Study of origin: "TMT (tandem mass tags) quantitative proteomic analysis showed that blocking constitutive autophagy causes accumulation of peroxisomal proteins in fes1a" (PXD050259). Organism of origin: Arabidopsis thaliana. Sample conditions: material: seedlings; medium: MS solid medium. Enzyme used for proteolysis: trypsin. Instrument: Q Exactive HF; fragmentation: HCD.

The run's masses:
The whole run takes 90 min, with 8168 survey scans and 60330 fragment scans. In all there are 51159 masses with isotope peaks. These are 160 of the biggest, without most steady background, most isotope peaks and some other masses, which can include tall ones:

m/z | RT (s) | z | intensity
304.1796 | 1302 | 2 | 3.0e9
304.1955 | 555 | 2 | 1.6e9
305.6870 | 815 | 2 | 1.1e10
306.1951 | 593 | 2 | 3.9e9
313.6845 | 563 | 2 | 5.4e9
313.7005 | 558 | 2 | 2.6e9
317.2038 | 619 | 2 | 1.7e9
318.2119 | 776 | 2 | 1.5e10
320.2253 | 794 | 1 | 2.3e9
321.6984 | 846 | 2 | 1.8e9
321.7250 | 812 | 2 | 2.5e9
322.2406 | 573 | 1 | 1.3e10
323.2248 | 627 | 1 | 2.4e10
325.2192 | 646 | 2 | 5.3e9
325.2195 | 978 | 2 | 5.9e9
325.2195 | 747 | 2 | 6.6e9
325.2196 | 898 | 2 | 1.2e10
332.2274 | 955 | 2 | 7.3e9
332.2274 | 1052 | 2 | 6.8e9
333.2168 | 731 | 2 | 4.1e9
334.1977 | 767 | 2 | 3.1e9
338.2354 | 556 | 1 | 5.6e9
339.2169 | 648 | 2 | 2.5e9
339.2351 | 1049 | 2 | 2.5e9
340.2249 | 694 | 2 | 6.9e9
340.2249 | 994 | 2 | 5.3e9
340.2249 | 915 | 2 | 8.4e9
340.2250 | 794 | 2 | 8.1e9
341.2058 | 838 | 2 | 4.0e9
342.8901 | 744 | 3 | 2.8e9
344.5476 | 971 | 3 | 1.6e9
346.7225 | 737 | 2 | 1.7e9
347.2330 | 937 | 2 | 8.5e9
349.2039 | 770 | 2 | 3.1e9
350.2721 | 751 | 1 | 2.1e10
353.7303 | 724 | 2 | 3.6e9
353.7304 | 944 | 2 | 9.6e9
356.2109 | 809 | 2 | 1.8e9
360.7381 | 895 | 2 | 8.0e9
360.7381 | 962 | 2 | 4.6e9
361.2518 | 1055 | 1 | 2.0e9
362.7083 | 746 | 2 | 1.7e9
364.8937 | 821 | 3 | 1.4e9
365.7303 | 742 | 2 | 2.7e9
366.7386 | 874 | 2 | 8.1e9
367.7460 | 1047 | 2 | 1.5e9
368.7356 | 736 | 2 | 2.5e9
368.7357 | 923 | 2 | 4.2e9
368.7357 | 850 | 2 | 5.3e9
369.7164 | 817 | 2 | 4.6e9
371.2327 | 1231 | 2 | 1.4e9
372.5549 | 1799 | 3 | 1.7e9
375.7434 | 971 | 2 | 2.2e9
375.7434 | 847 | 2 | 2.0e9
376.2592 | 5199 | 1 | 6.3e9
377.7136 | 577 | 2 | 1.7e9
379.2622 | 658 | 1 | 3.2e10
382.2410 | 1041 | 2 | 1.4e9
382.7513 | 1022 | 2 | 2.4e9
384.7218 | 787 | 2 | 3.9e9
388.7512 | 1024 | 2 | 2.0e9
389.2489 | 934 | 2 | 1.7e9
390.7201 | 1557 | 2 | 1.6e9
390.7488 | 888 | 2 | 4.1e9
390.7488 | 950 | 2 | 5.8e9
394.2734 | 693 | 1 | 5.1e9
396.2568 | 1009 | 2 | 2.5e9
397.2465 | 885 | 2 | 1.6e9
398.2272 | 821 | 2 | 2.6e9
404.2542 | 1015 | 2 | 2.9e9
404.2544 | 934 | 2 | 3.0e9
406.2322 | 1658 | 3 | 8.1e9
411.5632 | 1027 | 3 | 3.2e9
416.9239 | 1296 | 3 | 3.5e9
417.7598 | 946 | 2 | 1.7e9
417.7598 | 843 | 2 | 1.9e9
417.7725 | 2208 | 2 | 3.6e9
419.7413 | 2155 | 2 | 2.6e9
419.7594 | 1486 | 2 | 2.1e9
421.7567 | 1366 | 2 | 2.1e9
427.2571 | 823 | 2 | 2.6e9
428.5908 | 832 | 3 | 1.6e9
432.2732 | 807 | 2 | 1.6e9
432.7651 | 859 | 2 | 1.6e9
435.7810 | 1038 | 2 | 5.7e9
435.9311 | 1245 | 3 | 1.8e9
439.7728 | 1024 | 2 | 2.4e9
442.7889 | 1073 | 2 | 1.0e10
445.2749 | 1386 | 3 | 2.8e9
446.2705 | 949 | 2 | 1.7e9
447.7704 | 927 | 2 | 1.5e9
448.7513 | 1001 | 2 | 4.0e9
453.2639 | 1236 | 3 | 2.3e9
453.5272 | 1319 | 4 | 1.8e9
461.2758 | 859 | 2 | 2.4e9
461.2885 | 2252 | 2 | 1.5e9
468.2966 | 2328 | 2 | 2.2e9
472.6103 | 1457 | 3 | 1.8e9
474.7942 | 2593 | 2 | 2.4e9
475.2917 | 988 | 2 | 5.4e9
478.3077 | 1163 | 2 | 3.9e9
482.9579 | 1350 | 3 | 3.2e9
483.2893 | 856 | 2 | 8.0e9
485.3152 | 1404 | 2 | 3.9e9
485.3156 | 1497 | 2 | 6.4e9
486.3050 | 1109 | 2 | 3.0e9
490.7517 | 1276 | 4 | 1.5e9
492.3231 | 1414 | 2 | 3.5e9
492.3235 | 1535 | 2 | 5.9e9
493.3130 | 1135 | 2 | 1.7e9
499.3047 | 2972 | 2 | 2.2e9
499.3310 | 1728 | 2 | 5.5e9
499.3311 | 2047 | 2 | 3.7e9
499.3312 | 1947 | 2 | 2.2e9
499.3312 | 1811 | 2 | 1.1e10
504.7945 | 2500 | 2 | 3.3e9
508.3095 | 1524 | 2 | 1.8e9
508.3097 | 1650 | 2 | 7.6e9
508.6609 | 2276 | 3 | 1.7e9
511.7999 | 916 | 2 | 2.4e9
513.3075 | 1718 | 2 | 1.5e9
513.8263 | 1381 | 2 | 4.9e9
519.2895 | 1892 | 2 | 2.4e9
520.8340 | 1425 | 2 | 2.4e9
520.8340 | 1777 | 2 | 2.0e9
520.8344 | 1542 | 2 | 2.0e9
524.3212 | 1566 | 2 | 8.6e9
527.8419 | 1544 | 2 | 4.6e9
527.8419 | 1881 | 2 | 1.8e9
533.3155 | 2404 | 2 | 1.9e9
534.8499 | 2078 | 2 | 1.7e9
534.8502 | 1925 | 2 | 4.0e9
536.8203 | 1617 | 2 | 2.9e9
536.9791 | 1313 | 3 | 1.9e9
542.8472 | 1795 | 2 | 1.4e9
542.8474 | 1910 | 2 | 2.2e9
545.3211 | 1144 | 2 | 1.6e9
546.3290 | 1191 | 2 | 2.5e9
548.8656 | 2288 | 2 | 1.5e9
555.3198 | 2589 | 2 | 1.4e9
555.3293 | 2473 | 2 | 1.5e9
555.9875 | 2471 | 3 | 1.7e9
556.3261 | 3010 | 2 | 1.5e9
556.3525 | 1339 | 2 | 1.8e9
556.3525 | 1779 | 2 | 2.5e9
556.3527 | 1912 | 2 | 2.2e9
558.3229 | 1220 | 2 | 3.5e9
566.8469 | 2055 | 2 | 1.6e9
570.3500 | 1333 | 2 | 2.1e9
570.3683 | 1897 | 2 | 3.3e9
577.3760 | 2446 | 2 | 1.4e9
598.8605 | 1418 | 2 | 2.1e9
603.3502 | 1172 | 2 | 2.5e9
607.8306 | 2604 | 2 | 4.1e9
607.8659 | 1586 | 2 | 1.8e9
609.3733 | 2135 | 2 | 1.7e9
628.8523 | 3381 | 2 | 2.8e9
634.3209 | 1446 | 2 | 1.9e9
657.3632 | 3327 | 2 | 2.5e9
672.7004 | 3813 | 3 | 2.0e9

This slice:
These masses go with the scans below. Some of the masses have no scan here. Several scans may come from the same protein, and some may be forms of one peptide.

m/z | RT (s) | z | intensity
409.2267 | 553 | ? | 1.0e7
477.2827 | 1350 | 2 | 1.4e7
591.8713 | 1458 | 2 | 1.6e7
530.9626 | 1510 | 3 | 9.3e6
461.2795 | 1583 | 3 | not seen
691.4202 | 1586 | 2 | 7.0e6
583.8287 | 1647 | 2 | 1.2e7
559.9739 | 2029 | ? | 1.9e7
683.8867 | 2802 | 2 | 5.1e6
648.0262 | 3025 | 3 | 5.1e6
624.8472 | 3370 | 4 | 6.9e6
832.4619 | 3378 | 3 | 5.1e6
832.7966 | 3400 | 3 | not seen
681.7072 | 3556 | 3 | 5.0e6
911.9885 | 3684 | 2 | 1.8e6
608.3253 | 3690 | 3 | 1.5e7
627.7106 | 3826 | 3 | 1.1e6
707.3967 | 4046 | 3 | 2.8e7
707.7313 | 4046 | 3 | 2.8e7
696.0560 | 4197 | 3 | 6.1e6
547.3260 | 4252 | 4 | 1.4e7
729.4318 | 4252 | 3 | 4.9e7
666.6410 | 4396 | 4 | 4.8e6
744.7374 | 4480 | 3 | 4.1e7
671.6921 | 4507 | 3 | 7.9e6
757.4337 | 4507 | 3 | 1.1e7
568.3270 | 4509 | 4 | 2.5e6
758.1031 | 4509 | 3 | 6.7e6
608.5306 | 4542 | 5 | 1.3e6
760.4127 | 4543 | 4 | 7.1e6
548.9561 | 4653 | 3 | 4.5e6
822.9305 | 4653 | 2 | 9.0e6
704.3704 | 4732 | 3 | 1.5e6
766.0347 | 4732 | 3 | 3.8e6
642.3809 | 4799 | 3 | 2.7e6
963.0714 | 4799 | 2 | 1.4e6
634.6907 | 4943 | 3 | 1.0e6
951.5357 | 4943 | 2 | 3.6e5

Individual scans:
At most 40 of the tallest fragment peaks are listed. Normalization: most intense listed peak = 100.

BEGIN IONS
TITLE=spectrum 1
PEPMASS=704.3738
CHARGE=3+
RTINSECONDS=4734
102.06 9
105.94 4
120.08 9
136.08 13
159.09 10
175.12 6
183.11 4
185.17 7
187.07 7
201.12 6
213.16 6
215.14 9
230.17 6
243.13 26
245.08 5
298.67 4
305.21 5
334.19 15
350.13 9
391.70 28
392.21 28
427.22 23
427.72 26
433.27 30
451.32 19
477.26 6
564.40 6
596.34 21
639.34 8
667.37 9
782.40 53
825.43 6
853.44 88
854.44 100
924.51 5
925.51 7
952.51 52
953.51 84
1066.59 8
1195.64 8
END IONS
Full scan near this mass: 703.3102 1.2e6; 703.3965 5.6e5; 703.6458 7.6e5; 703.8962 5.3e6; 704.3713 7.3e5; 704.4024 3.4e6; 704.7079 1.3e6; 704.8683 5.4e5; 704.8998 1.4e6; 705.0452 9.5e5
Ion assignments: immonium Y (136.08) | immonium W (159.09) | immonium E (102.06) | b3 (639.34) | b4 (825.43) | y1 (175.12) | tag ion (305.21)
Proposed sequence: [TMTpro]-YNGWVTELQDIELAR
Certainty: possible, 60%
Other candidates: -

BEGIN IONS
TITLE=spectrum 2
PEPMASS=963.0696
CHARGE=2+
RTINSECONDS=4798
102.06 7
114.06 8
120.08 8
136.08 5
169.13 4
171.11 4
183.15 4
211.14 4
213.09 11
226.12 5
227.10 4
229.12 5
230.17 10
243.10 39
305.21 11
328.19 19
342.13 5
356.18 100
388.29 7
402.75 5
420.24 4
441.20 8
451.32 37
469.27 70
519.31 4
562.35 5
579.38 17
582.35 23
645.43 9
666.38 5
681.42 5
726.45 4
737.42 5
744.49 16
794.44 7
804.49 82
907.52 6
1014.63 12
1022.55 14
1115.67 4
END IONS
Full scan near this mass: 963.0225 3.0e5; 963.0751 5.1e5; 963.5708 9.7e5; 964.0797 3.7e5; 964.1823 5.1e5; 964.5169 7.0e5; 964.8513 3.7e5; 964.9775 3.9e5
Ion assignments: b3 (356.18) | y4 (804.49) | b4 (469.27) | b2 (243.10) | y1 (451.32) | b5 (582.35) | a3 (328.19) | y2 (579.38) | y6 (1014.63) | tag ion (305.21) | b1 (114.06) | immonium E (102.06) | int PQ (226.12) | y2-NH3 (562.35) | b6 (681.42) | int VE (229.12) | int PI-CO (183.15) | y7 (1115.67) | int PI (211.14)
Proposed sequence: [Acetyl]-AELLLVETPIPQQK[TMTpro]
Certainty: confident, 99%
Other candidates: -

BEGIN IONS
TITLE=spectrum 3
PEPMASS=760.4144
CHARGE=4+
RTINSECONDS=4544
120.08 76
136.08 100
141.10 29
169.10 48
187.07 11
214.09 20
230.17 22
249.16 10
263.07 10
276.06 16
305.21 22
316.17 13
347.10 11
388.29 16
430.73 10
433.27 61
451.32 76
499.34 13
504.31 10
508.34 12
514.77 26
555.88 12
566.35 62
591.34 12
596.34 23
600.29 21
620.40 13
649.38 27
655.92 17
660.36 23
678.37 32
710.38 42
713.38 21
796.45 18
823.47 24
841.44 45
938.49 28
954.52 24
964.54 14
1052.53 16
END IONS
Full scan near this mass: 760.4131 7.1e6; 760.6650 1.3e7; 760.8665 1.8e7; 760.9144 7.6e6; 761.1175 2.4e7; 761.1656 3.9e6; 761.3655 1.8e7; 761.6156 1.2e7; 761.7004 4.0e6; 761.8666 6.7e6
Ion assignments: immonium Y (136.08) | y1 (451.32) | b1 (433.27) | b5 (841.44) | b4 (678.37) | b6 (954.52) | b4-H2O (660.36) | tag ion (305.21) | y6++ (655.92) | int C[Carbamidomethyl]D (276.06) | y3++ (499.34) | y5++ (620.40) | y4++ (555.88) | b3 (591.34) | int DA (187.07) | int C[Carbamidomethyl]DA (347.10) | b2 (504.31)
Proposed sequence: [TMTpro]-QASSYIC[Carbamidomethyl]DAGEELAELNK[TMTpro]K[TMTpro]
Certainty: confident, 99%
Other candidates: -

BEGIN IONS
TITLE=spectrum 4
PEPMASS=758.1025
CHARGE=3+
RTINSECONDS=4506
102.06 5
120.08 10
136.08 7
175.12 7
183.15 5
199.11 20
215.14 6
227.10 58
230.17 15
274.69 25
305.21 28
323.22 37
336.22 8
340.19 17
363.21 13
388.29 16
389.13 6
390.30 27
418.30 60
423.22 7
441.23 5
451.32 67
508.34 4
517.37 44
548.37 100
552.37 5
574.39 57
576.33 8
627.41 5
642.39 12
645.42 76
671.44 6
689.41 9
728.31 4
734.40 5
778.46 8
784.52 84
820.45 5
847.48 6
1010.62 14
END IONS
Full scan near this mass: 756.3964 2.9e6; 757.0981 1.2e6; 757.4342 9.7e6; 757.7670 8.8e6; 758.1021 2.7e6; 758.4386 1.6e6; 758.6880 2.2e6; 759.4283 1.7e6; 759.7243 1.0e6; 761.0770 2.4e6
Ion assignments: y2 (548.37) | b5 (784.52) | y3 (645.42) | y1 (451.32) | b1 (418.30) | int PE (227.10) | b3 (574.39) | b2 (517.37) | y3++ (323.22) | tag ion (305.21) | a1 (390.30) | y2++ (274.69) | int PE-CO (199.11) | int LPE (340.19) | b7 (1010.62) | int TGDD (389.13) | int LT (215.14) | b4 (671.44) | y3-H2O (627.41) | immonium E (102.06) | int PELT (441.23)
Proposed sequence: [TMTpro]-IVGPLPELTGDDNPPK[TMTpro] selected as M+2
Certainty: probable, 90%
Other candidates: [TMTpro]-IVGPLPELTGDDN[Deamidated]PPK[TMTpro] selected as M+1 - unlikely, 5%
The 1 Da shift has two readings: isotope or deamidation.

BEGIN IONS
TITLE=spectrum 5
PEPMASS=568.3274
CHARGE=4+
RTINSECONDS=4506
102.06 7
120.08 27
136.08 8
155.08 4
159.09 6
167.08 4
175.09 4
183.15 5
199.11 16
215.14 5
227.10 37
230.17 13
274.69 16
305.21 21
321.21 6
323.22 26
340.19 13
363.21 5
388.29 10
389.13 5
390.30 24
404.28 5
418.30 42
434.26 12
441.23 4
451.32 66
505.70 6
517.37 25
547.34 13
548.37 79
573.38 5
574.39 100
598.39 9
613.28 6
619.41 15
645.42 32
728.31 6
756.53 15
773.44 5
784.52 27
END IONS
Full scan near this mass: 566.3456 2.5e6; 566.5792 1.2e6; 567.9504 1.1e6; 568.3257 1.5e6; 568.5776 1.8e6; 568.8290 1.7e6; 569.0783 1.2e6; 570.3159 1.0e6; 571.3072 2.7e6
Ion assignments: b3 (574.39) | y2 (548.37) | y1 (451.32) | b1 (418.30) | int PE (227.10) | y3 (645.42) | b5 (784.52) | y3++ (323.22) | b2 (517.37) | a1 (390.30) | tag ion (305.21) | int PE-CO (199.11) | y2++ (274.69) | a5 (756.53) | int LPE (340.19) | immonium E (102.06) | int PELTGD (613.28) | int LT (215.14) | int TGDD (389.13) | int GP (155.08) | int PELT (441.23)
Proposed sequence: [TMTpro]-IVGPLPELTGDDNPPK[TMTpro]
Certainty: probable, 90%
Other candidates: -

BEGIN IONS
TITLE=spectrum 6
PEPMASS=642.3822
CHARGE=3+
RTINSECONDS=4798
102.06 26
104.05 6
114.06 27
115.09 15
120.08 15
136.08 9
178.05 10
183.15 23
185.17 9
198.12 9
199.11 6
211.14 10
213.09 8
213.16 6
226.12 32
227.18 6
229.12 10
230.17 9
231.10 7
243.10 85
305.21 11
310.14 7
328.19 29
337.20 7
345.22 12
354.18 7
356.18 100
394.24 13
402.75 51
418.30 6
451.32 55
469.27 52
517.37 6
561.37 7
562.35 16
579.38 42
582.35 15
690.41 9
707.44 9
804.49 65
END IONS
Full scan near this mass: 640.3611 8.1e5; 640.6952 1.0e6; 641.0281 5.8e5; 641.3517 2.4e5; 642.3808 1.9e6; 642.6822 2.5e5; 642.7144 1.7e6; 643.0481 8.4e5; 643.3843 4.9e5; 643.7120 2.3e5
The same neutral mass as scan 2, at another charge and at about the same time. Recurring here: that scan's b1, b2, b3, b4, b5, y1, y2 and y4.
Ion assignments: b3 (356.18) | b2 (243.10) | y4 (804.49) | y1 (451.32) | b4 (469.27) | y4++ (402.75) | y2 (579.38) | int PQ (226.12) | a3 (328.19) | b1 (114.06) | immonium E (102.06) | int PI-CO (183.15) | y2-NH3 (562.35) | b5 (582.35) | y4-NH3++ (394.24) | tag ion (305.21) | int PI (211.14) | int VE (229.12) | int PQ-CO (198.12) | y3 (707.44) | int LV-CO (185.17) | y3-NH3 (690.41) | int ET-H2O (213.09) | int ET (231.10) | int PQQ (354.18) | y2-H2O (561.37) | int LV (213.16) | int TP (199.11) | int LL (227.18)
Proposed sequence: [Acetyl]-AELLLVETPIPQQK[TMTpro]
Certainty: confident, 99%
Other candidates: -

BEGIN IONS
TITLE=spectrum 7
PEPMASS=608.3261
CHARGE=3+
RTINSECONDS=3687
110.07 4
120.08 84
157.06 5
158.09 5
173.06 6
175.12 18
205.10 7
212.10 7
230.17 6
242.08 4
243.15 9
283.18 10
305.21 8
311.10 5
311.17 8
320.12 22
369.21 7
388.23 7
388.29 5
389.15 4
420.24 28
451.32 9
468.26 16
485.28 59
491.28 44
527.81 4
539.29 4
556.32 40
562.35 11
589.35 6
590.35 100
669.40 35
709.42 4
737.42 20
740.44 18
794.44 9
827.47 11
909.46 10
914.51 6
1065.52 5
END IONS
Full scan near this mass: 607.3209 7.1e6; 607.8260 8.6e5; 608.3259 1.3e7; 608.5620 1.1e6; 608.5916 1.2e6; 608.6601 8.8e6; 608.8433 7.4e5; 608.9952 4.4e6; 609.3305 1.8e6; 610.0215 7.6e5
Ion assignments: b3 (590.35) | immonium F (120.08) | y5 (485.28) | b2 (491.28) | y6 (556.32) | y7 (669.40) | b1 (420.24) | int FGD (320.12) | b4 (737.42) | y1 (175.12) | y8 (740.44) | y5-NH3 (468.26) | a3 (562.35) | y9 (827.47) | b6 (909.46) | y5++ (243.15) | b5 (794.44) | tag ion (305.21) | int PGGV (311.17) | y4 (388.23) | int PGG (212.10) | int FG (205.10) | int GD (173.06) | y10 (914.51) | y1-NH3 (158.09) | b8-H2O (1065.52) | a4 (709.42) | y6-NH3 (539.29)
Proposed sequence: [TMTpro]-N[Deamidated]AVFGDSSALAPGGVR
Certainty: confident, 99%
Other candidates: -

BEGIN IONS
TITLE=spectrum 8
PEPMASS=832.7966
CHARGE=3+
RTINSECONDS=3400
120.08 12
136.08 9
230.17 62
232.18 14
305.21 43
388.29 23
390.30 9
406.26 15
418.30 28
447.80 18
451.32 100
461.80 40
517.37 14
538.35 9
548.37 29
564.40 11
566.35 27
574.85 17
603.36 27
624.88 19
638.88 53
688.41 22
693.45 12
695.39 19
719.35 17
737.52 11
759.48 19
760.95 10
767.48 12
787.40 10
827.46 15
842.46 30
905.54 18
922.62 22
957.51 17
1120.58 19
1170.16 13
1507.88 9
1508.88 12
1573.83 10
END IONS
Ion assignments: y1 (451.32) | b7++ (638.88) | tag ion (305.21) | b3++ (461.80) | y4 (842.46) | y2 (566.35) | b6++ (603.36) | b8++ (688.41) | y3 (695.39) | b5++ (574.85) | b10++ (827.46) | immonium F (120.08) | b1 (737.52) | b9-H2O++ (760.95) | immonium Y (136.08)
Proposed sequence: [TMTpro]-K[TMTpro]GQPEGAVYDFEDK[TMTpro] selected as M+1
Certainty: confident, 99%
Other candidates: -

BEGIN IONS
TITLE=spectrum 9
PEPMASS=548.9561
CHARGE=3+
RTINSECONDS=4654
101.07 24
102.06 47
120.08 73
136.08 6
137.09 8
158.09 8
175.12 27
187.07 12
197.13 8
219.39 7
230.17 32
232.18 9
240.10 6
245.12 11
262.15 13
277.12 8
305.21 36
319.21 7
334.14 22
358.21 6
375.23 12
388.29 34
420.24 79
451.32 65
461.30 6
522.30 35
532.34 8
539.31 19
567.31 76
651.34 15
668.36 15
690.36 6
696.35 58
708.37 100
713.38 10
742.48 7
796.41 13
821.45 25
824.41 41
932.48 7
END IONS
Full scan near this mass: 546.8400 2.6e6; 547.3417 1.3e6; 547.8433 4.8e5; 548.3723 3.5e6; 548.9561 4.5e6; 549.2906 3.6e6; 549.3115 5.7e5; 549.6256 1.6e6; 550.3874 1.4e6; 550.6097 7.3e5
Ion assignments: y6 (708.37) | b1 (420.24) | b2 (567.31) | immonium F (120.08) | b3 (696.35) | immonium E (102.06) | b4 (824.41) | tag ion (305.21) | y4 (522.30) | y1 (175.12) | y7 (821.45) | immonium Q (101.07) | int GEF (334.14) | a2 (539.31) | a3 (668.36) | y5 (651.34) | a4 (796.41) | y2 (262.15) | int GE (187.07) | y3 (375.23) | y2-NH3 (245.12) | int FE (277.12) | y1-NH3 (158.09) | y8-NH3 (932.48) | y6-H2O (690.36) | y3-NH3 (358.21)
Proposed sequence: [TMTpro]-DFEQIGEFLSR
Certainty: confident, 99%
Other candidates: -

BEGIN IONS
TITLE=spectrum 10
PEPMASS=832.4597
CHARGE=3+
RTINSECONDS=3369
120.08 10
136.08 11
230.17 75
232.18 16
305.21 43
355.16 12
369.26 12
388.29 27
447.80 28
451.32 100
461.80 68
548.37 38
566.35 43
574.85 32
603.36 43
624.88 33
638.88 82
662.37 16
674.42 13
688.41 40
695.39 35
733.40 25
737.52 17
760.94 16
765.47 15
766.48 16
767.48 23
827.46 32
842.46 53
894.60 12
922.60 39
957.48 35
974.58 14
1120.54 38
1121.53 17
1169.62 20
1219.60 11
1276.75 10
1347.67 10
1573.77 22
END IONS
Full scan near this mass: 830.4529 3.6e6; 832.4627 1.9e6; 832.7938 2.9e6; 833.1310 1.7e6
Ion assignments: y1 (451.32) | b7++ (638.88) | b3++ (461.80) | y4 (842.46) | b6++ (603.36) | y2 (566.35) | tag ion (305.21) | b8++ (688.41) | b3 (922.60) | y6 (1120.54) | y5 (957.48) | y3 (695.39) | b5++ (574.85) | b10++ (827.46) | y11 (1573.77) | b1 (737.52) | b9-H2O++ (760.94) | a3 (894.60) | int QPE (355.16) | b1++ (369.26) | immonium Y (136.08) | y9 (1347.67) | b7 (1276.75) | immonium F (120.08)
Proposed sequence: [TMTpro]-K[TMTpro]GQPEGAVYDFEDK[TMTpro]
Certainty: confident, 99%
Other candidates: -

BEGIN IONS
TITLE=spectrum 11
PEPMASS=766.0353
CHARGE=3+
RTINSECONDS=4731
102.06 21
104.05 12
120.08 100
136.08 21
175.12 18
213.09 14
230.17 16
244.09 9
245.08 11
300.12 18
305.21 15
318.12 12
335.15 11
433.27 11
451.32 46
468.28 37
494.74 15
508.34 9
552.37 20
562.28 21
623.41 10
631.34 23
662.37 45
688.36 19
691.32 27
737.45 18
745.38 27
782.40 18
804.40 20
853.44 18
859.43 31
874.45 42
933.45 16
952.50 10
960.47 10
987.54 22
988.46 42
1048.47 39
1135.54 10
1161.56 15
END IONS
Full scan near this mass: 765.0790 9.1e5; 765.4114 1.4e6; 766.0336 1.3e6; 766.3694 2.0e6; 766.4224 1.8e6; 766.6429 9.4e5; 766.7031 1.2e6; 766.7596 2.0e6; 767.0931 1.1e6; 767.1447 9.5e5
Ion assignments: immonium F (120.08) | b6 (988.46) | y8 (1048.47) | b1 (468.28) | b5 (859.43) | b4 (745.38) | y5 (691.32) | b2 (631.34) | immonium Y (136.08) | immonium E (102.06) | y4 (562.28) | y6 (804.40) | b3 (688.36) | y1 (175.12) | y7 (933.45) | y9 (1161.56) | tag ion (305.21) | y2-NH3 (318.12) | int DE (245.08) | y2 (335.15) | b7 (1135.54) | a6 (960.47) | int NE (244.09)
Proposed sequence: [TMTpro]-YYGGNEFIDEIENLC[Carbamidomethyl]R
Certainty: confident, 99%
Other candidates: -
Another precursor seems to contribute: [TMTpro]-EVEPDLMDTLINATK[TMTpro] (3+), giving y1 (451.32) | y2 (552.37) | y3 (623.41) | b3 (662.37) | y4 (737.45) | b5 (874.45) | b6 (987.54)

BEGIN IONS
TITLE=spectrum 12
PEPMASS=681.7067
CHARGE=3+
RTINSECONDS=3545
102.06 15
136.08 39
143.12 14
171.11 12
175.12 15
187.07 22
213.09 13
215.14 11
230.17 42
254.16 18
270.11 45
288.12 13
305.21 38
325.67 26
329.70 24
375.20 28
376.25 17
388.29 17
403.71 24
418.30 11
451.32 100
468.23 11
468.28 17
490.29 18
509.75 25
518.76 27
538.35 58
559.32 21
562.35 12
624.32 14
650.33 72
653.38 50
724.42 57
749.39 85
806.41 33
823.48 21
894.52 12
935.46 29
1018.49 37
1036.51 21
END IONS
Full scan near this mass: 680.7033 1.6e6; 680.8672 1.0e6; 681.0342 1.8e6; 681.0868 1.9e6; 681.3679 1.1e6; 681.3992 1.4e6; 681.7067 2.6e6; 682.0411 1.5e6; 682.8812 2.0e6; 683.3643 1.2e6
Ion assignments: y1 (451.32) | b4 (749.39) | b3 (650.33) | y2 (538.35) | y4 (724.42) | y3 (653.38) | int GET-H2O (270.11) | tag ion (305.21) | b7-H2O (1018.49) | b5 (806.41) | b6 (935.46) | int GE (187.07) | b7 (1036.51) | y5 (823.48) | b2 (490.29) | b1 (376.25) | immonium E (102.06) | int AV-CO (143.12) | int GET (288.12) | y6 (894.52) | int AV (171.11) | int TL (215.14)
Proposed sequence: [TMTpro]-ANC[Carbamidomethyl]VGETLAVADSK[TMTpro]
Certainty: confident, 99%
Other candidates: -

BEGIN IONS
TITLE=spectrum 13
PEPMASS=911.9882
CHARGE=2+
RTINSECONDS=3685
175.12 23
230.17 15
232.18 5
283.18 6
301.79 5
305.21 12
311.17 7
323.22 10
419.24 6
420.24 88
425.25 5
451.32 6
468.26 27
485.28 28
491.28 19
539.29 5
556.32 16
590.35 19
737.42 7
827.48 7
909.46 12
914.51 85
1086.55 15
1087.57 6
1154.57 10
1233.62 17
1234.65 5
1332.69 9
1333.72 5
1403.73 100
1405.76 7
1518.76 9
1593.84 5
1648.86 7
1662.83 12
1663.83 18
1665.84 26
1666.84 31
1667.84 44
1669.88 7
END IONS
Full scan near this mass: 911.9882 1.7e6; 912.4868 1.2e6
The same neutral mass as scan 7, in a different charge state and at about the same time. The peaks in common include that scan's b3, b4, b6, y1, y5, y6, y9 and y10.
Ion assignments: y15 (1403.73) | b1 (420.24) | y10 (914.51) | y5 (485.28) | y5-NH3 (468.26) | y1 (175.12) | b3 (590.35) | b2 (491.28) | y13 (1233.62) | y6 (556.32) | y12 (1086.55) | tag ion (305.21) | b6 (909.46) | b9 (1154.57) | y14 (1332.69) | int PGGV (311.17) | y9 (827.48) | b4 (737.42) | b15 (1648.86) | y6-NH3 (539.29)
Proposed sequence: [TMTpro]-N[Deamidated]AVFGDSSALAPGGVR
Certainty: confident, 99%
Other candidates: -

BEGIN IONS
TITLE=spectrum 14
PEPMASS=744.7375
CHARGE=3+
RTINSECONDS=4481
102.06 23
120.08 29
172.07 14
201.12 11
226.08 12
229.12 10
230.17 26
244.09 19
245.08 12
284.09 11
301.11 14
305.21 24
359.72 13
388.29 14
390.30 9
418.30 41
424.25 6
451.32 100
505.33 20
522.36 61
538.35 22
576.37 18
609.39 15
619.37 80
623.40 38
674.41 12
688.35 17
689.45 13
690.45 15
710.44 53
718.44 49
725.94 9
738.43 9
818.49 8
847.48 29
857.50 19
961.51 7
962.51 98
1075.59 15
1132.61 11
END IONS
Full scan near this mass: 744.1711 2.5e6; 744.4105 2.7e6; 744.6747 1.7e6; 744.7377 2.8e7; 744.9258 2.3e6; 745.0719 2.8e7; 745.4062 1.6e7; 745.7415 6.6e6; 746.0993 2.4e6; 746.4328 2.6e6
Ion assignments: y1 (451.32) | b6 (962.51) | b3 (619.37) | y2 (522.36) | y4 (710.44) | b4 (718.44) | b1 (418.30) | y3 (623.40) | immonium F (120.08) | b5 (847.48) | tag ion (305.21) | immonium E (102.06) | b2 (505.33) | y5 (857.50) | int NE (244.09) | a4 (690.45) | b7 (1075.59) | int GNE (301.11) | int GN (172.07) | int ED (245.08) | int NE-H2O (226.08) | int VE-CO (201.12) | b8 (1132.61) | int VE (229.12) | a1 (390.30)
Proposed sequence: [TMTpro]-LSNVEDLGNEFSTAK[TMTpro]
Certainty: confident, 99%
Other candidates: -

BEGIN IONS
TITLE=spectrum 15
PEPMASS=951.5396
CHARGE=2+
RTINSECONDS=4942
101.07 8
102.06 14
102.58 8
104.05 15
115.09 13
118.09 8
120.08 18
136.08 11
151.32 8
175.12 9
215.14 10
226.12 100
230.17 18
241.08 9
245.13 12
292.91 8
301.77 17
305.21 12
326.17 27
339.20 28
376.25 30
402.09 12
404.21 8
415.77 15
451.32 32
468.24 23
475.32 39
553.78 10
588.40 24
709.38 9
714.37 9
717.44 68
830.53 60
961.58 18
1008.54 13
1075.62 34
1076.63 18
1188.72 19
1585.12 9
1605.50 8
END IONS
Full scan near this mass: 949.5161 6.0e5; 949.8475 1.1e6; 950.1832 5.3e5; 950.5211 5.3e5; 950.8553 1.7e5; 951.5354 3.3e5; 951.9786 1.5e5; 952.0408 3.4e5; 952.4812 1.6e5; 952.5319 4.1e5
Ion assignments: int PQ (226.12) | b4 (717.44) | b5 (830.53) | b2 (475.32) | b7 (1075.62) | b1 (376.25) | int LPQ (339.20) | b3 (588.40) | int PQIE (468.24) | b6 (961.58) | immonium M (104.05) | immonium E (102.06) | tag ion (305.21) | y6 (714.37) | y1 (118.09) | immonium Q (101.07)
Proposed sequence: [TMTpro]-AVLELMNLPQIEEV
Certainty: probable, 90%
Other candidates: -

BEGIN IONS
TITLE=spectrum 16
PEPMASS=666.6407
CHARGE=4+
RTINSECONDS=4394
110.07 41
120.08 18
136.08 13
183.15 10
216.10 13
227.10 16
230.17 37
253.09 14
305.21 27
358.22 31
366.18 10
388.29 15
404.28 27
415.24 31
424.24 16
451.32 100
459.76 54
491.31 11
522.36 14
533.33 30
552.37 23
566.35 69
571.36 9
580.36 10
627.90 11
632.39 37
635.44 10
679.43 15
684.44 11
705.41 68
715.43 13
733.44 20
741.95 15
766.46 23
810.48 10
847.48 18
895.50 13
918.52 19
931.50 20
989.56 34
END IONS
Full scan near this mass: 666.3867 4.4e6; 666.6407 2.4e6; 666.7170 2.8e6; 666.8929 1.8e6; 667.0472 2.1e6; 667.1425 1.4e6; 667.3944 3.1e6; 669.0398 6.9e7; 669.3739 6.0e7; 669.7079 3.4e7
Ion assignments: y1 (451.32) | b4 (705.41) | immonium H (110.07) | b1 (404.28) | tag ion (305.21) | b6 (931.50) | y7-NH3++ (733.44) | y7++ (741.95) | y6++ (684.44) | y5++ (627.90) | b2 (491.31) | y2 (580.36) | y8++ (810.48) | int IHD (366.18) | y4++ (571.36)
Proposed sequence: [TMTpro]-VSVDPEIHDLIEK[TMTpro]EK[TMTpro]
Certainty: confident, 99%
Other candidates: -

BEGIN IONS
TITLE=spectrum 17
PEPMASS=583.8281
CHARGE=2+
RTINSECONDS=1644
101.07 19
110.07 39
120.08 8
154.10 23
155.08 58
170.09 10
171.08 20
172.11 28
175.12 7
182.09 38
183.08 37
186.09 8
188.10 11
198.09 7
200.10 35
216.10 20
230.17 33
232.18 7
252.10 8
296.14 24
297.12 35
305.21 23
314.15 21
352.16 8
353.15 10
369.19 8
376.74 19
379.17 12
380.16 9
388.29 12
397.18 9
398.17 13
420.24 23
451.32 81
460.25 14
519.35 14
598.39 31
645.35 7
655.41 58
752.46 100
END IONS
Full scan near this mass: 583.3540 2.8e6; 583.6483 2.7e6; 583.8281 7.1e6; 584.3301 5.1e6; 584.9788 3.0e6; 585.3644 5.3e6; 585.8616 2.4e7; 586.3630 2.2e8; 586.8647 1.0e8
Ion assignments: y4 (752.46) | y1 (451.32) | int PG (155.08) | y3 (655.41) | b2-H2O (182.09) | b2-NH3 (183.08) | b2 (200.10) | b3-NH3 (297.12) | y2 (598.39) | a2 (172.11) | b3-H2O (296.14) | tag ion (305.21) | b3 (314.15) | int NT (216.10) | a1 (101.07) | y4++ (376.74) | b4-NH3 (398.17) | int NT-CO (188.10) | b4-H2O (397.18) | immonium F (120.08) | int AN (186.09) | int NT-H2O (198.09)
Proposed sequence: QANTPGFK[TMTpro]
Certainty: confident, 99%
Other candidates: -

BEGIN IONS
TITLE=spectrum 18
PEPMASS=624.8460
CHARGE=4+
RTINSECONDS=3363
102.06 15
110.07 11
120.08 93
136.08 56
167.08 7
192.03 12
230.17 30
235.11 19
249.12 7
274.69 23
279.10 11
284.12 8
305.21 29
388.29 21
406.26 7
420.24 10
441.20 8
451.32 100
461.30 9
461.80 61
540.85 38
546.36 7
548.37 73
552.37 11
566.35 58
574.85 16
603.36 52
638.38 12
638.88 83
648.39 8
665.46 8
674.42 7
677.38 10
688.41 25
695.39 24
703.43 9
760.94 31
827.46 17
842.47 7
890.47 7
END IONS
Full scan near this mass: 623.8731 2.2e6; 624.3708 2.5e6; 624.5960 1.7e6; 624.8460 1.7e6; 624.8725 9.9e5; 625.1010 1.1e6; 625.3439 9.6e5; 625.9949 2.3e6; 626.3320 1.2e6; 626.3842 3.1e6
Ion assignments: y1 (451.32) | immonium F (120.08) | b7++ (638.88) | b3++ (461.80) | y2 (566.35) | immonium Y (136.08) | b6++ (603.36) | b9-H2O++ (760.94) | tag ion (305.21) | b8++ (688.41) | y3 (695.39) | b10++ (827.46) | b5++ (574.85) | immonium E (102.06) | int YD (279.10) | y3-H2O (677.38) | int PEG (284.12)
Proposed sequence: [TMTpro]-K[TMTpro]GQPEGAVYDFEDK[TMTpro] selected as M+1
Certainty: confident, 99%
Other candidates: -

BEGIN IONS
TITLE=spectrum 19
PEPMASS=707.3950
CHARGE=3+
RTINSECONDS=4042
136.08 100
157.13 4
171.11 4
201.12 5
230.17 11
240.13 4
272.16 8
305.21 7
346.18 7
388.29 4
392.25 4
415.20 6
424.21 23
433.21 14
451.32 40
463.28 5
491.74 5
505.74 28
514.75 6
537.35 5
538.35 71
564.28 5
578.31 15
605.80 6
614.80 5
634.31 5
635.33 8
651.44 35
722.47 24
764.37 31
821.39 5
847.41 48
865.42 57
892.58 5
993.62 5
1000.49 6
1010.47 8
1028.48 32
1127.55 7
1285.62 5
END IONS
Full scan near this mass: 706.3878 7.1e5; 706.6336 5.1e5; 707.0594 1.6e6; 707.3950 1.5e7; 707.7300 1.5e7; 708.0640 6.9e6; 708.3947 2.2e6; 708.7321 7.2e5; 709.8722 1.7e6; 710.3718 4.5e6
Ion assignments: immonium Y (136.08) | y2 (538.35) | b6 (865.42) | b6-H2O (847.41) | y1 (451.32) | y3 (651.44) | b7 (1028.48) | b5 (764.37) | y4 (722.47) | b3 (578.31) | int TGL (272.16) | b7-H2O (1010.47) | b4 (635.33) | b8 (1127.55) | tag ion (305.21) | a7 (1000.49) | b2 (463.28) | y6 (892.58) | int VT (201.12) | b10 (1285.62) | y7 (993.62) | int GL (171.11) | b1 (392.25)
Proposed sequence: [TMTpro]-SADGETYVTGLAISK[TMTpro]
Certainty: confident, 99%
Other candidates: -

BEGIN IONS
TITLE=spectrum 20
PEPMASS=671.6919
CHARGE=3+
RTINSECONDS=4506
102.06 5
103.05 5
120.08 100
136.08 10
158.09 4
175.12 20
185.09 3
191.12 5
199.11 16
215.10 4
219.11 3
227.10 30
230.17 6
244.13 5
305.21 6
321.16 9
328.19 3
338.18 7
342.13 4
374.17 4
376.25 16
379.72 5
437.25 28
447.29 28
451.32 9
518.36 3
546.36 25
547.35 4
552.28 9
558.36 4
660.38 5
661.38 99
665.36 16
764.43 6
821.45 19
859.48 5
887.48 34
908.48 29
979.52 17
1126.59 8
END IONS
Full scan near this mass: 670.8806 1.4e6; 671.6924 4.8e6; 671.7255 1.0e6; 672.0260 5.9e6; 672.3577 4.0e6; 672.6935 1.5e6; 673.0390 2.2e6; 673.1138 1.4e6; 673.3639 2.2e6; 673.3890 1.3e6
Ion assignments: immonium F (120.08) | b4 (661.38) | b6 (887.48) | int PE (227.10) | y8 (908.48) | y3 (437.25) | b2 (447.29) | b3 (546.36) | y1 (175.12) | y7 (821.45) | y9 (979.52) | y5 (665.36) | b1 (376.25) | int PE-CO (199.11) | immonium Y (136.08) | y4 (552.28) | y2-NH3 (321.16) | y10 (1126.59) | y2 (338.18) | tag ion (305.21) | y6 (764.43) | immonium E (102.06) | int FA-CO (191.12) | int SGV (244.13) | a6 (859.48) | int DPE (342.13) | y1-NH3 (158.09) | int PEF (374.17) | int VD (215.10) | int FA (219.11) | int VID (328.19) | a3 (518.36)
Proposed sequence: [TMTpro]-AAVDPEFASGVIDVYR
Certainty: confident, 99%
Other candidates: -

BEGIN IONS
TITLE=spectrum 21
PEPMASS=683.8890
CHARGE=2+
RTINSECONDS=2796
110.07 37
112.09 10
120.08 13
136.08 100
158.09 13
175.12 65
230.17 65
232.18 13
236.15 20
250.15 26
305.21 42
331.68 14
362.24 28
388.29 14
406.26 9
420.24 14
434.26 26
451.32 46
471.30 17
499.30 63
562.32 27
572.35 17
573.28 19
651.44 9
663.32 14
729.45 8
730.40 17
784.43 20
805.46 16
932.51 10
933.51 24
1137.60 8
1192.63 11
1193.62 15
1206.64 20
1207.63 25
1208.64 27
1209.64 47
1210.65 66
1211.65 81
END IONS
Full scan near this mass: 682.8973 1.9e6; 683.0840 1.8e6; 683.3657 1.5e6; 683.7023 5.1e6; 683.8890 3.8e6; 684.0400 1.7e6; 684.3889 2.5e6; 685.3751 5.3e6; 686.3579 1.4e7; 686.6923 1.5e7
Ion assignments: y1 (175.12) | tag ion (305.21) | b2 (562.32) | b1 (434.26) | y8 (933.51) | b4 (730.40) | y7 (805.46) | y1-NH3 (158.09) | immonium F (120.08) | immonium R-NH3 (112.09) | a1 (406.26)
Proposed sequence: [TMTpro]-EQPAITTFR
Certainty: confident, 99%
Other candidates: -

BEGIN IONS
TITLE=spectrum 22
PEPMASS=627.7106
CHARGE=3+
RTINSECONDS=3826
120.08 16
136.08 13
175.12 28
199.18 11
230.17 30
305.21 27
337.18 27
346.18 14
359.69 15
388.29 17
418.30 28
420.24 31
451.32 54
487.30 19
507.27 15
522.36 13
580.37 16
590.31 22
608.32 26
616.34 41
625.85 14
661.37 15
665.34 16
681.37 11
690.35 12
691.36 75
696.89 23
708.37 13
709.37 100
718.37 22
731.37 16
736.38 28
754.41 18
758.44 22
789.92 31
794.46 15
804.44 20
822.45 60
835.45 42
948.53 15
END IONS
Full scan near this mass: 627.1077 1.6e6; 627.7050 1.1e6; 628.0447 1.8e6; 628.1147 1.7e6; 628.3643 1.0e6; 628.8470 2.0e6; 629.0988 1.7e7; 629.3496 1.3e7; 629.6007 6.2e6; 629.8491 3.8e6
Ion assignments: y1 (451.32) | b6 (835.45) | b1 (418.30) | tag ion (305.21) | b7 (948.53)
Proposed sequence: [TMTpro]-LSESGGLEVPRK[TMTpro] selected as M+1
Certainty: likely, 80%
Other candidates: -

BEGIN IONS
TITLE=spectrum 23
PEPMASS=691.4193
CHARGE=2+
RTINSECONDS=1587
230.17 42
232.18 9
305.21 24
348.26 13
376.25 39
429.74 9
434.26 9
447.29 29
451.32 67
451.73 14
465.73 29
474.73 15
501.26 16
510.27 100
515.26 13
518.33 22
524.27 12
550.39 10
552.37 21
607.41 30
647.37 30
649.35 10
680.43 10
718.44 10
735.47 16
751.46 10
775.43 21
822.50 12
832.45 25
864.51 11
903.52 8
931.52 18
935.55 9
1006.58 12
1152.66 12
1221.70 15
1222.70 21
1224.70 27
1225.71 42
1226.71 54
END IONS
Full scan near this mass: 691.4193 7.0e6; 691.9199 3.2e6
Ion assignments: y1 (451.32) | b1 (376.25) | b4 (647.37) | y3 (607.41) | b2 (447.29) | b6 (832.45) | tag ion (305.21) | b3 (518.33) | b5 (775.43) | b7 (931.52) | y4 (735.47) | a1 (348.26) | y7 (1006.58) | y5 (864.51) | y4-NH3 (718.44) | y2 (550.39) | y6 (935.55) | a7 (903.52)
Proposed sequence: [TMTpro]-AAAEQGVK[TMTpro]
Certainty: confident, 99%
Other candidates: -

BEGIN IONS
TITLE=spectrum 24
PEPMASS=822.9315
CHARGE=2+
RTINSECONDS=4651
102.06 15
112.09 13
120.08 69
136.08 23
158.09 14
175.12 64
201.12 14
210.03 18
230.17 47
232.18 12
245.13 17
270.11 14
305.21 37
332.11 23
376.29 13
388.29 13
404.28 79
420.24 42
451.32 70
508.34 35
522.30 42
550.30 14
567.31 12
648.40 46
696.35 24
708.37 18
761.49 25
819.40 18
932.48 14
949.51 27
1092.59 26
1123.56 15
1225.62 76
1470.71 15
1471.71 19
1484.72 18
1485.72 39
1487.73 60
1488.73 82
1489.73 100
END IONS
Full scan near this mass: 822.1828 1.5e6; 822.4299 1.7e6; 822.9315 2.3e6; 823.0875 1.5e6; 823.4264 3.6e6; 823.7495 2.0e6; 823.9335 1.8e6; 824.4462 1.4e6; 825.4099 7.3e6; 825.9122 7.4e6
Same neutral mass as scan 9, in a different charge state and at about the same time. The peaks in common include that scan's b1, b2, b3, y1, y4 and y6.
Ion assignments: y10 (1225.62) | immonium F (120.08) | y1 (175.12) | y4 (522.30) | b1 (420.24) | tag ion (305.21) | y8 (949.51) | b3 (696.35) | y6 (708.37) | y2-NH3 (245.13) | b7 (1123.56) | immonium E (102.06) | y8-NH3 (932.48) | y1-NH3 (158.09) | immonium R-NH3 (112.09) | b2 (567.31)
Proposed sequence: [TMTpro]-DFEQIGEFLSR
Certainty: confident, 99%
Other candidates: -

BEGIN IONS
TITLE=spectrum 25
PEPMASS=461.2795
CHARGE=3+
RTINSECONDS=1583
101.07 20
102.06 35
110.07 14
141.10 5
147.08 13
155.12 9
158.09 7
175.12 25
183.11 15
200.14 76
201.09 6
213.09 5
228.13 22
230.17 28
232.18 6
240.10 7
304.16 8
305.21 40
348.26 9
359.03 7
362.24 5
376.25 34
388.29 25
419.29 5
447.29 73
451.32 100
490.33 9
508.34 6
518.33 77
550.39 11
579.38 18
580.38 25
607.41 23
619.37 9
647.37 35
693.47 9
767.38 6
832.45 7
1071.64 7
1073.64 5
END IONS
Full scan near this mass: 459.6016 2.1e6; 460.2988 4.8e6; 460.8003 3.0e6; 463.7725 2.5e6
Same neutral mass as scan 23, in a different charge state and at about the same time. Shared peaks include that scan's b1, b2, b3, b4, b6, y1, y2 and y3.
Ion assignments: y1 (451.32) | b3 (518.33) | b2 (447.29) | tag ion (305.21) | immonium E (102.06) | b4 (647.37) | b1 (376.25) | y3 (607.41) | immonium Q (101.07) | y2 (550.39) | a1 (348.26) | a4 (619.37) | a3 (490.33) | b6 (832.45) | int AE (201.09) | a2 (419.29)
Proposed sequence: [TMTpro]-AAAEQGVK[TMTpro]
Certainty: confident, 99%
Other candidates: -

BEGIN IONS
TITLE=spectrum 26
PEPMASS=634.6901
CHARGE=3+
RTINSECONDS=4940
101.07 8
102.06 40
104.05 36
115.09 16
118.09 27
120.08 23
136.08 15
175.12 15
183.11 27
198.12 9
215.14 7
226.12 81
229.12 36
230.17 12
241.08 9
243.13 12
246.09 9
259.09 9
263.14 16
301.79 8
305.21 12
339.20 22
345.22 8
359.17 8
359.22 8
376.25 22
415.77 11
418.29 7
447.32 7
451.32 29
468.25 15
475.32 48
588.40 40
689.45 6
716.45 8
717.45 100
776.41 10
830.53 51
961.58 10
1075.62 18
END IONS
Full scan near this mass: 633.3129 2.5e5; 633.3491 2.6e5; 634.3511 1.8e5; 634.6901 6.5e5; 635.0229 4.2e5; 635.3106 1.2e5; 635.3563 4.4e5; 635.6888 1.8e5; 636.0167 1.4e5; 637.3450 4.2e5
The same neutral mass as scan 15, in a different charge state and at about the same time. Recurring here: scan 15's b1, b2, b3, b4, b5, b6, b7 and y1.
Ion assignments: b4 (717.45) | int PQ (226.12) | b5 (830.53) | b2 (475.32) | b3 (588.40) | immonium E (102.06) | immonium M (104.05) | y2-H2O (229.12) | y1 (118.09) | int LPQ (339.20) | b1 (376.25) | b7 (1075.62) | int PQIE (468.25) | int LE (243.13) | tag ion (305.21) | b6 (961.58) | int EE-H2O (241.08) | int EE (259.09) | int PQ-CO (198.12) | int MN (246.09) | immonium Q (101.07) | int LMN (359.17) | a2 (447.32) | int LE-CO (215.14) | a4 (689.45)
Proposed sequence: [TMTpro]-AVLELMNLPQIEEV
Certainty: confident, 99%
Other candidates: -

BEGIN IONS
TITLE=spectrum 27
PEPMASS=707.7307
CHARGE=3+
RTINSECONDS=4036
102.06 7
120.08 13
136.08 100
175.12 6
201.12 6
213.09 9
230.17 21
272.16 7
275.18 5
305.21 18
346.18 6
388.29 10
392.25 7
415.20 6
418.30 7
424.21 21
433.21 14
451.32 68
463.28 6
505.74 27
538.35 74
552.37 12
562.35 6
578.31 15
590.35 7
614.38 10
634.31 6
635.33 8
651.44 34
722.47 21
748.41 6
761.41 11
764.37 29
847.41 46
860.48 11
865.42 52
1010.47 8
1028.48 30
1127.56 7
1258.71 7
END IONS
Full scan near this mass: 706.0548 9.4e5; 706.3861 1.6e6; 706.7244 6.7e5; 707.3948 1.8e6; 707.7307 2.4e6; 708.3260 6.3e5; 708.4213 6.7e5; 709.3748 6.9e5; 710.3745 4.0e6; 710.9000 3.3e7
Ion assignments: immonium Y (136.08) | y2 (538.35) | y1 (451.32) | b6 (865.42) | b6-H2O (847.41) | y3 (651.44) | b7 (1028.48) | b5 (764.37) | y4 (722.47) | tag ion (305.21) | b3 (578.31) | b7-H2O (1010.47) | b4 (635.33) | int TGL (272.16) | b1 (392.25) | b8 (1127.56) | immonium E (102.06) | int VT (201.12) | b2 (463.28)
Proposed sequence: [TMTpro]-SADGETYVTGLAISK[TMTpro] selected as M+1
Certainty: confident, 99%
Other candidates: -

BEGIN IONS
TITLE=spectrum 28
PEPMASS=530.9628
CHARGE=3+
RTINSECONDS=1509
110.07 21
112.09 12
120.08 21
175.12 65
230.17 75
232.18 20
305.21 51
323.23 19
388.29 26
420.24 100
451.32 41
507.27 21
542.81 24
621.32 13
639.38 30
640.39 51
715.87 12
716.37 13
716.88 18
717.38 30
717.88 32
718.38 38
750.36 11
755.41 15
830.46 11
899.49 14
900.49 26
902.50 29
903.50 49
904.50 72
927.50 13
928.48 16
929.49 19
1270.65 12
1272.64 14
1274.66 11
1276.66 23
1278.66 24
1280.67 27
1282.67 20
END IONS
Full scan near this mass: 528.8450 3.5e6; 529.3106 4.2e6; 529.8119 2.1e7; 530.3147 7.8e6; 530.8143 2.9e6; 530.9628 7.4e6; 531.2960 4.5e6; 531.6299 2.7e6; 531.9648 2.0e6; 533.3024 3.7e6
Ion assignments: y1 (175.12) | tag ion (305.21) | y7++ (542.81) | b2 (507.27) | immonium F (120.08) | b4 (621.32) | immonium R-NH3 (112.09) | b5 (750.36)
Proposed sequence: [TMTpro]-SDGGESFK[TMTpro]R
Certainty: likely, 70%
Other candidates: -

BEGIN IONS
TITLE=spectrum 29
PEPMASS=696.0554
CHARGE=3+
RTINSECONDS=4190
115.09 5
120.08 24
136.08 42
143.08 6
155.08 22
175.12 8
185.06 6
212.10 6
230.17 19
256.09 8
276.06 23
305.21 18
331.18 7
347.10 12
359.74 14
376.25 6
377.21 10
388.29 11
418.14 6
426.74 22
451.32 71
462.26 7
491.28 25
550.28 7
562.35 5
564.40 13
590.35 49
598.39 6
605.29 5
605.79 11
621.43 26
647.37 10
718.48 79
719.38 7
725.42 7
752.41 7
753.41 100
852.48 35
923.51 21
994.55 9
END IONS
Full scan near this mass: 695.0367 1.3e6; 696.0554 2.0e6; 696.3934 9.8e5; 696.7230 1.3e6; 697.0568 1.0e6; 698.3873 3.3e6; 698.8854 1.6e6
Ion assignments: b4 (753.41) | y4 (718.48) | y1 (451.32) | b3 (590.35) | immonium Y (136.08) | b5 (852.48) | y3 (621.43) | b2 (491.28) | int C[Carbamidomethyl]D (276.06) | int PG (155.08) | b6 (923.51) | tag ion (305.21) | y4++ (359.74) | y2 (564.40) | int AC[Carbamidomethyl]D (347.10) | b7 (994.55) | a4 (725.42) | int AA (143.08) | int AAC[Carbamidomethyl]D (418.14) | b1 (376.25) | a3 (562.35) | int AA-CO (115.09)
Proposed sequence: [TMTpro]-ADVYVAAC[Carbamidomethyl]DVPGIK[TMTpro]
Certainty: confident, 99%
Other candidates: -

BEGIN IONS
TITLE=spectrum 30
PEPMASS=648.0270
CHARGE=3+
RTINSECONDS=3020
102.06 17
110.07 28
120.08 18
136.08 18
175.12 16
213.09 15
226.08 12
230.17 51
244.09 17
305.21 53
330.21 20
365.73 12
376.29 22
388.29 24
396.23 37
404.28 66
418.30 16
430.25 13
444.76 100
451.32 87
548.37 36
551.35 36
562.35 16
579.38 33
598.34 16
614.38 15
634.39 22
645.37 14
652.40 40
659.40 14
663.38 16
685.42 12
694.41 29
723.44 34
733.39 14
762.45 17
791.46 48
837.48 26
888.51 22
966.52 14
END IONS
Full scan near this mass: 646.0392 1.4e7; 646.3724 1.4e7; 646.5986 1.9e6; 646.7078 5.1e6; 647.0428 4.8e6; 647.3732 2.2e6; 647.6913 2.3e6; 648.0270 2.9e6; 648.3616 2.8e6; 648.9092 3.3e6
Ion assignments: y5++ (444.76) | y1 (451.32) | b1 (404.28) | tag ion (305.21) | y4 (791.46) | b3 (652.40) | y4++ (396.23) | b2 (551.35) | b4 (723.44) | y2 (579.38) | y3 (694.41) | b5 (837.48) | y5 (888.51) | b3-H2O (634.39) | a1 (376.29) | immonium F (120.08) | int NE (244.09) | immonium E (102.06) | y2-NH3 (562.35) | int PD (213.09) | b6 (966.52) | int NE-H2O (226.08)
Proposed sequence: [TMTpro]-VFTANESPPDQK[TMTpro] selected as M+1
Certainty: confident, 99%
Other candidates: -

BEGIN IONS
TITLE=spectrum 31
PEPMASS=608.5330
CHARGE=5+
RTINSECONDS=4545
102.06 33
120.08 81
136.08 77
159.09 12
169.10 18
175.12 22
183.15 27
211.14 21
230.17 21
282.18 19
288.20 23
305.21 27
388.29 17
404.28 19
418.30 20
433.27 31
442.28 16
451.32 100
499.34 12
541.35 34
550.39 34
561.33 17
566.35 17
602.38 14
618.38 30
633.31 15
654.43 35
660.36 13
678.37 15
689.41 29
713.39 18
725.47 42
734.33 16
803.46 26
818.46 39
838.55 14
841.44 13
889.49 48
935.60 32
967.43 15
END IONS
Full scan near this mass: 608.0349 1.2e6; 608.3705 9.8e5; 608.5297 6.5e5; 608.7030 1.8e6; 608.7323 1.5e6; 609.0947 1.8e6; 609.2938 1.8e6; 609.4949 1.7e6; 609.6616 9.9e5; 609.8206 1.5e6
Same neutral mass as scan 3, in a different charge state and at about the same time. Recurring here: scan 3's b1, b4, b5, y1 and y3++.
Ion assignments: y1 (451.32) | immonium Y (136.08) | immonium E (102.06) | b1 (433.27) | tag ion (305.21) | b4 (678.37) | b4-H2O (660.36) | b5 (841.44) | y3++ (499.34)
Proposed sequence: [TMTpro]-QASSYIC[Carbamidomethyl]DAGEELAELNK[TMTpro]K[TMTpro]
Certainty: probable, 90%
Other candidates: -

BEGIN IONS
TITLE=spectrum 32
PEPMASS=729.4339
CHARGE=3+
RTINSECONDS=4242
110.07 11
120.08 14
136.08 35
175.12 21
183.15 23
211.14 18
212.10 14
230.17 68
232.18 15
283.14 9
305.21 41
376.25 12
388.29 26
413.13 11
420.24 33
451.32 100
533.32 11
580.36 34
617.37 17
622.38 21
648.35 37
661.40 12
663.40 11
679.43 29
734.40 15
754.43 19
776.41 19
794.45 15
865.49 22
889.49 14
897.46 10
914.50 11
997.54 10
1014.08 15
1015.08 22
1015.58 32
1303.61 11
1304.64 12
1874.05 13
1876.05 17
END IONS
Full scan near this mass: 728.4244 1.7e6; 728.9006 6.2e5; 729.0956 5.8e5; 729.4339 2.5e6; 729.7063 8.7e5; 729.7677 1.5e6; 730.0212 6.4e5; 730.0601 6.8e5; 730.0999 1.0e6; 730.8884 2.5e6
Ion assignments: y1 (451.32) | tag ion (305.21) | b3 (648.35) | y2 (580.36) | b1 (420.24) | y3 (679.43) | y5 (865.49) | b8++ (754.43) | b4 (776.41) | y4 (794.45) | b5 (889.49) | b6++ (661.40) | b2 (533.32)
Proposed sequence: [TMTpro]-DLDQLK[TMTpro]ADVEK[TMTpro]
Certainty: confident, 99%
Other candidates: -

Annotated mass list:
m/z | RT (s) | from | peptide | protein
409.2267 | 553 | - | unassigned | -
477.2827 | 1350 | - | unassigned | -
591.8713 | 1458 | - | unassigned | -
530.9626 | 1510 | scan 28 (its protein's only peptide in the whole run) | [TMTpro]-SDGGESFK[TMTpro]R (uncertain) | CID12, if the peptide is right (rests on one peptide)
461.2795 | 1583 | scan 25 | [TMTpro]-AAAEQGVK[TMTpro] | NAD(P)-binding Rossmann-fold superfamily protein (Q949S7)
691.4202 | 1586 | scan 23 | [TMTpro]-AAAEQGVK[TMTpro] | NAD(P)-binding Rossmann-fold superfamily protein (Q949S7)
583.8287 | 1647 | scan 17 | QANTPGFK[TMTpro] | SHM4
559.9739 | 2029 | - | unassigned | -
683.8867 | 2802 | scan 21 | [TMTpro]-EQPAITTFR | FLS1
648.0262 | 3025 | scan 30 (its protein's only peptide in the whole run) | [TMTpro]-VFTANESPPDQK[TMTpro] selected as M+1 | At3g21360 (rests on one peptide)
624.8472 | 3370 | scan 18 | [TMTpro]-K[TMTpro]GQPEGAVYDFEDK[TMTpro] selected as M+1 | SHM4
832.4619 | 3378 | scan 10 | [TMTpro]-K[TMTpro]GQPEGAVYDFEDK[TMTpro] | SHM4
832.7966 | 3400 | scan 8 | [TMTpro]-K[TMTpro]GQPEGAVYDFEDK[TMTpro] selected as M+1 | SHM4
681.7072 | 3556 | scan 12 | [TMTpro]-ANC[Carbamidomethyl]VGETLAVADSK[TMTpro] | NOP5-1
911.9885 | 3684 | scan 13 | [TMTpro]-N[Deamidated]AVFGDSSALAPGGVR | SHM4
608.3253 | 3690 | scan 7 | [TMTpro]-N[Deamidated]AVFGDSSALAPGGVR | SHM4
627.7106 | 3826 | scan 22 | [TMTpro]-LSESGGLEVPRK[TMTpro] selected as M+1 (uncertain) | -
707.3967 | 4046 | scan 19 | [TMTpro]-SADGETYVTGLAISK[TMTpro] | ZDS1
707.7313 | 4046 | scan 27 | [TMTpro]-SADGETYVTGLAISK[TMTpro] selected as M+1 | ZDS1
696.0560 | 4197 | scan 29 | [TMTpro]-ADVYVAAC[Carbamidomethyl]DVPGIK[TMTpro] | ZDS1
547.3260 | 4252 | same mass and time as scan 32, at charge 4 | [TMTpro]-DLDQLK[TMTpro]ADVEK[TMTpro] | SHM4
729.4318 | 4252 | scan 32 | [TMTpro]-DLDQLK[TMTpro]ADVEK[TMTpro] | SHM4
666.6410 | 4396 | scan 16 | [TMTpro]-VSVDPEIHDLIEK[TMTpro]EK[TMTpro] | SHM4
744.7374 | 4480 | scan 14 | [TMTpro]-LSNVEDLGNEFSTAK[TMTpro] | NOP5-1
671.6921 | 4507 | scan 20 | [TMTpro]-AAVDPEFASGVIDVYR | NAD(P)-binding Rossmann-fold superfamily protein (Q949S7)
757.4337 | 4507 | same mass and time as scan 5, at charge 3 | [TMTpro]-IVGPLPELTGDDNPPK[TMTpro] | FLS1
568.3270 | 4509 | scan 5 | [TMTpro]-IVGPLPELTGDDNPPK[TMTpro] | FLS1
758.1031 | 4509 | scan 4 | [TMTpro]-IVGPLPELTGDDNPPK[TMTpro] selected as M+2 | FLS1
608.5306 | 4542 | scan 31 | [TMTpro]-QASSYIC[Carbamidomethyl]DAGEELAELNK[TMTpro]K[TMTpro] | ZDS1
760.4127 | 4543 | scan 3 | [TMTpro]-QASSYIC[Carbamidomethyl]DAGEELAELNK[TMTpro]K[TMTpro] | ZDS1
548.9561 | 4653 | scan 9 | [TMTpro]-DFEQIGEFLSR | SHM4
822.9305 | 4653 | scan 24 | [TMTpro]-DFEQIGEFLSR | SHM4
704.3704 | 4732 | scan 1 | [TMTpro]-YNGWVTELQDIELAR (uncertain) | ZDS1, if the peptide is right
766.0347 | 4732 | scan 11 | [TMTpro]-YYGGNEFIDEIENLC[Carbamidomethyl]R | SHM4
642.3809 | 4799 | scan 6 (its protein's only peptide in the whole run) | [Acetyl]-AELLLVETPIPQQK[TMTpro] | At3g21360 (rests on one peptide)
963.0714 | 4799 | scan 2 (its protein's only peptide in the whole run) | [Acetyl]-AELLLVETPIPQQK[TMTpro] | At3g21360 (rests on one peptide)
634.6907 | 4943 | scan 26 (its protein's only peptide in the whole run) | [TMTpro]-AVLELMNLPQIEEV | GLY1 (rests on one peptide)
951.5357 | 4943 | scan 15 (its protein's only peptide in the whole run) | [TMTpro]-AVLELMNLPQIEEV | GLY1 (rests on one peptide)

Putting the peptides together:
- Scans 2, 6 and 30: 2 peptides of Clavaminate synthase-like protein At3g21360 (At3g21360, Q9LIG0). These scans cover residues 2-15 and 105-116 of its 330 residues.
- Scans 3, 19, 27, 29 and 31: 3 peptides of Zeta-carotene desaturase, chloroplastic/chromoplastic (ZDS1, Q38893). These scans cover residues 307-321, 330-343 and 525-543 of its 558 residues. Scan 1 may belong here too.
- Scans 4, 5 and 21: 2 peptides of Flavonol synthase/flavanone 3-hydroxylase (FLS1, Q96330). These scans cover residues 29-37 and 301-316 of its 336 residues.
- Scans 7, 8, 9, 10, 11, 13, 16, 17, 18, 24 and 32: 7 peptides of Serine hydroxymethyltransferase 4 (SHM4, O23254). These scans cover residues 13-27, 68-83, 265-278, 305-312, 374-389, 404-414 and 442-452 of its 471 residues.
- Scans 12 and 14: 2 peptides of Probable nucleolar protein 5-1 (NOP5-1, O04658). These scans cover residues 22-36 and 78-91 of its 533 residues.
- Scans 20, 23 and 25: 2 peptides of NAD(P)-binding Rossmann-fold superfamily protein (At5g15910, Q949S7). These scans cover residues 137-144 and 248-263 of its 269 residues.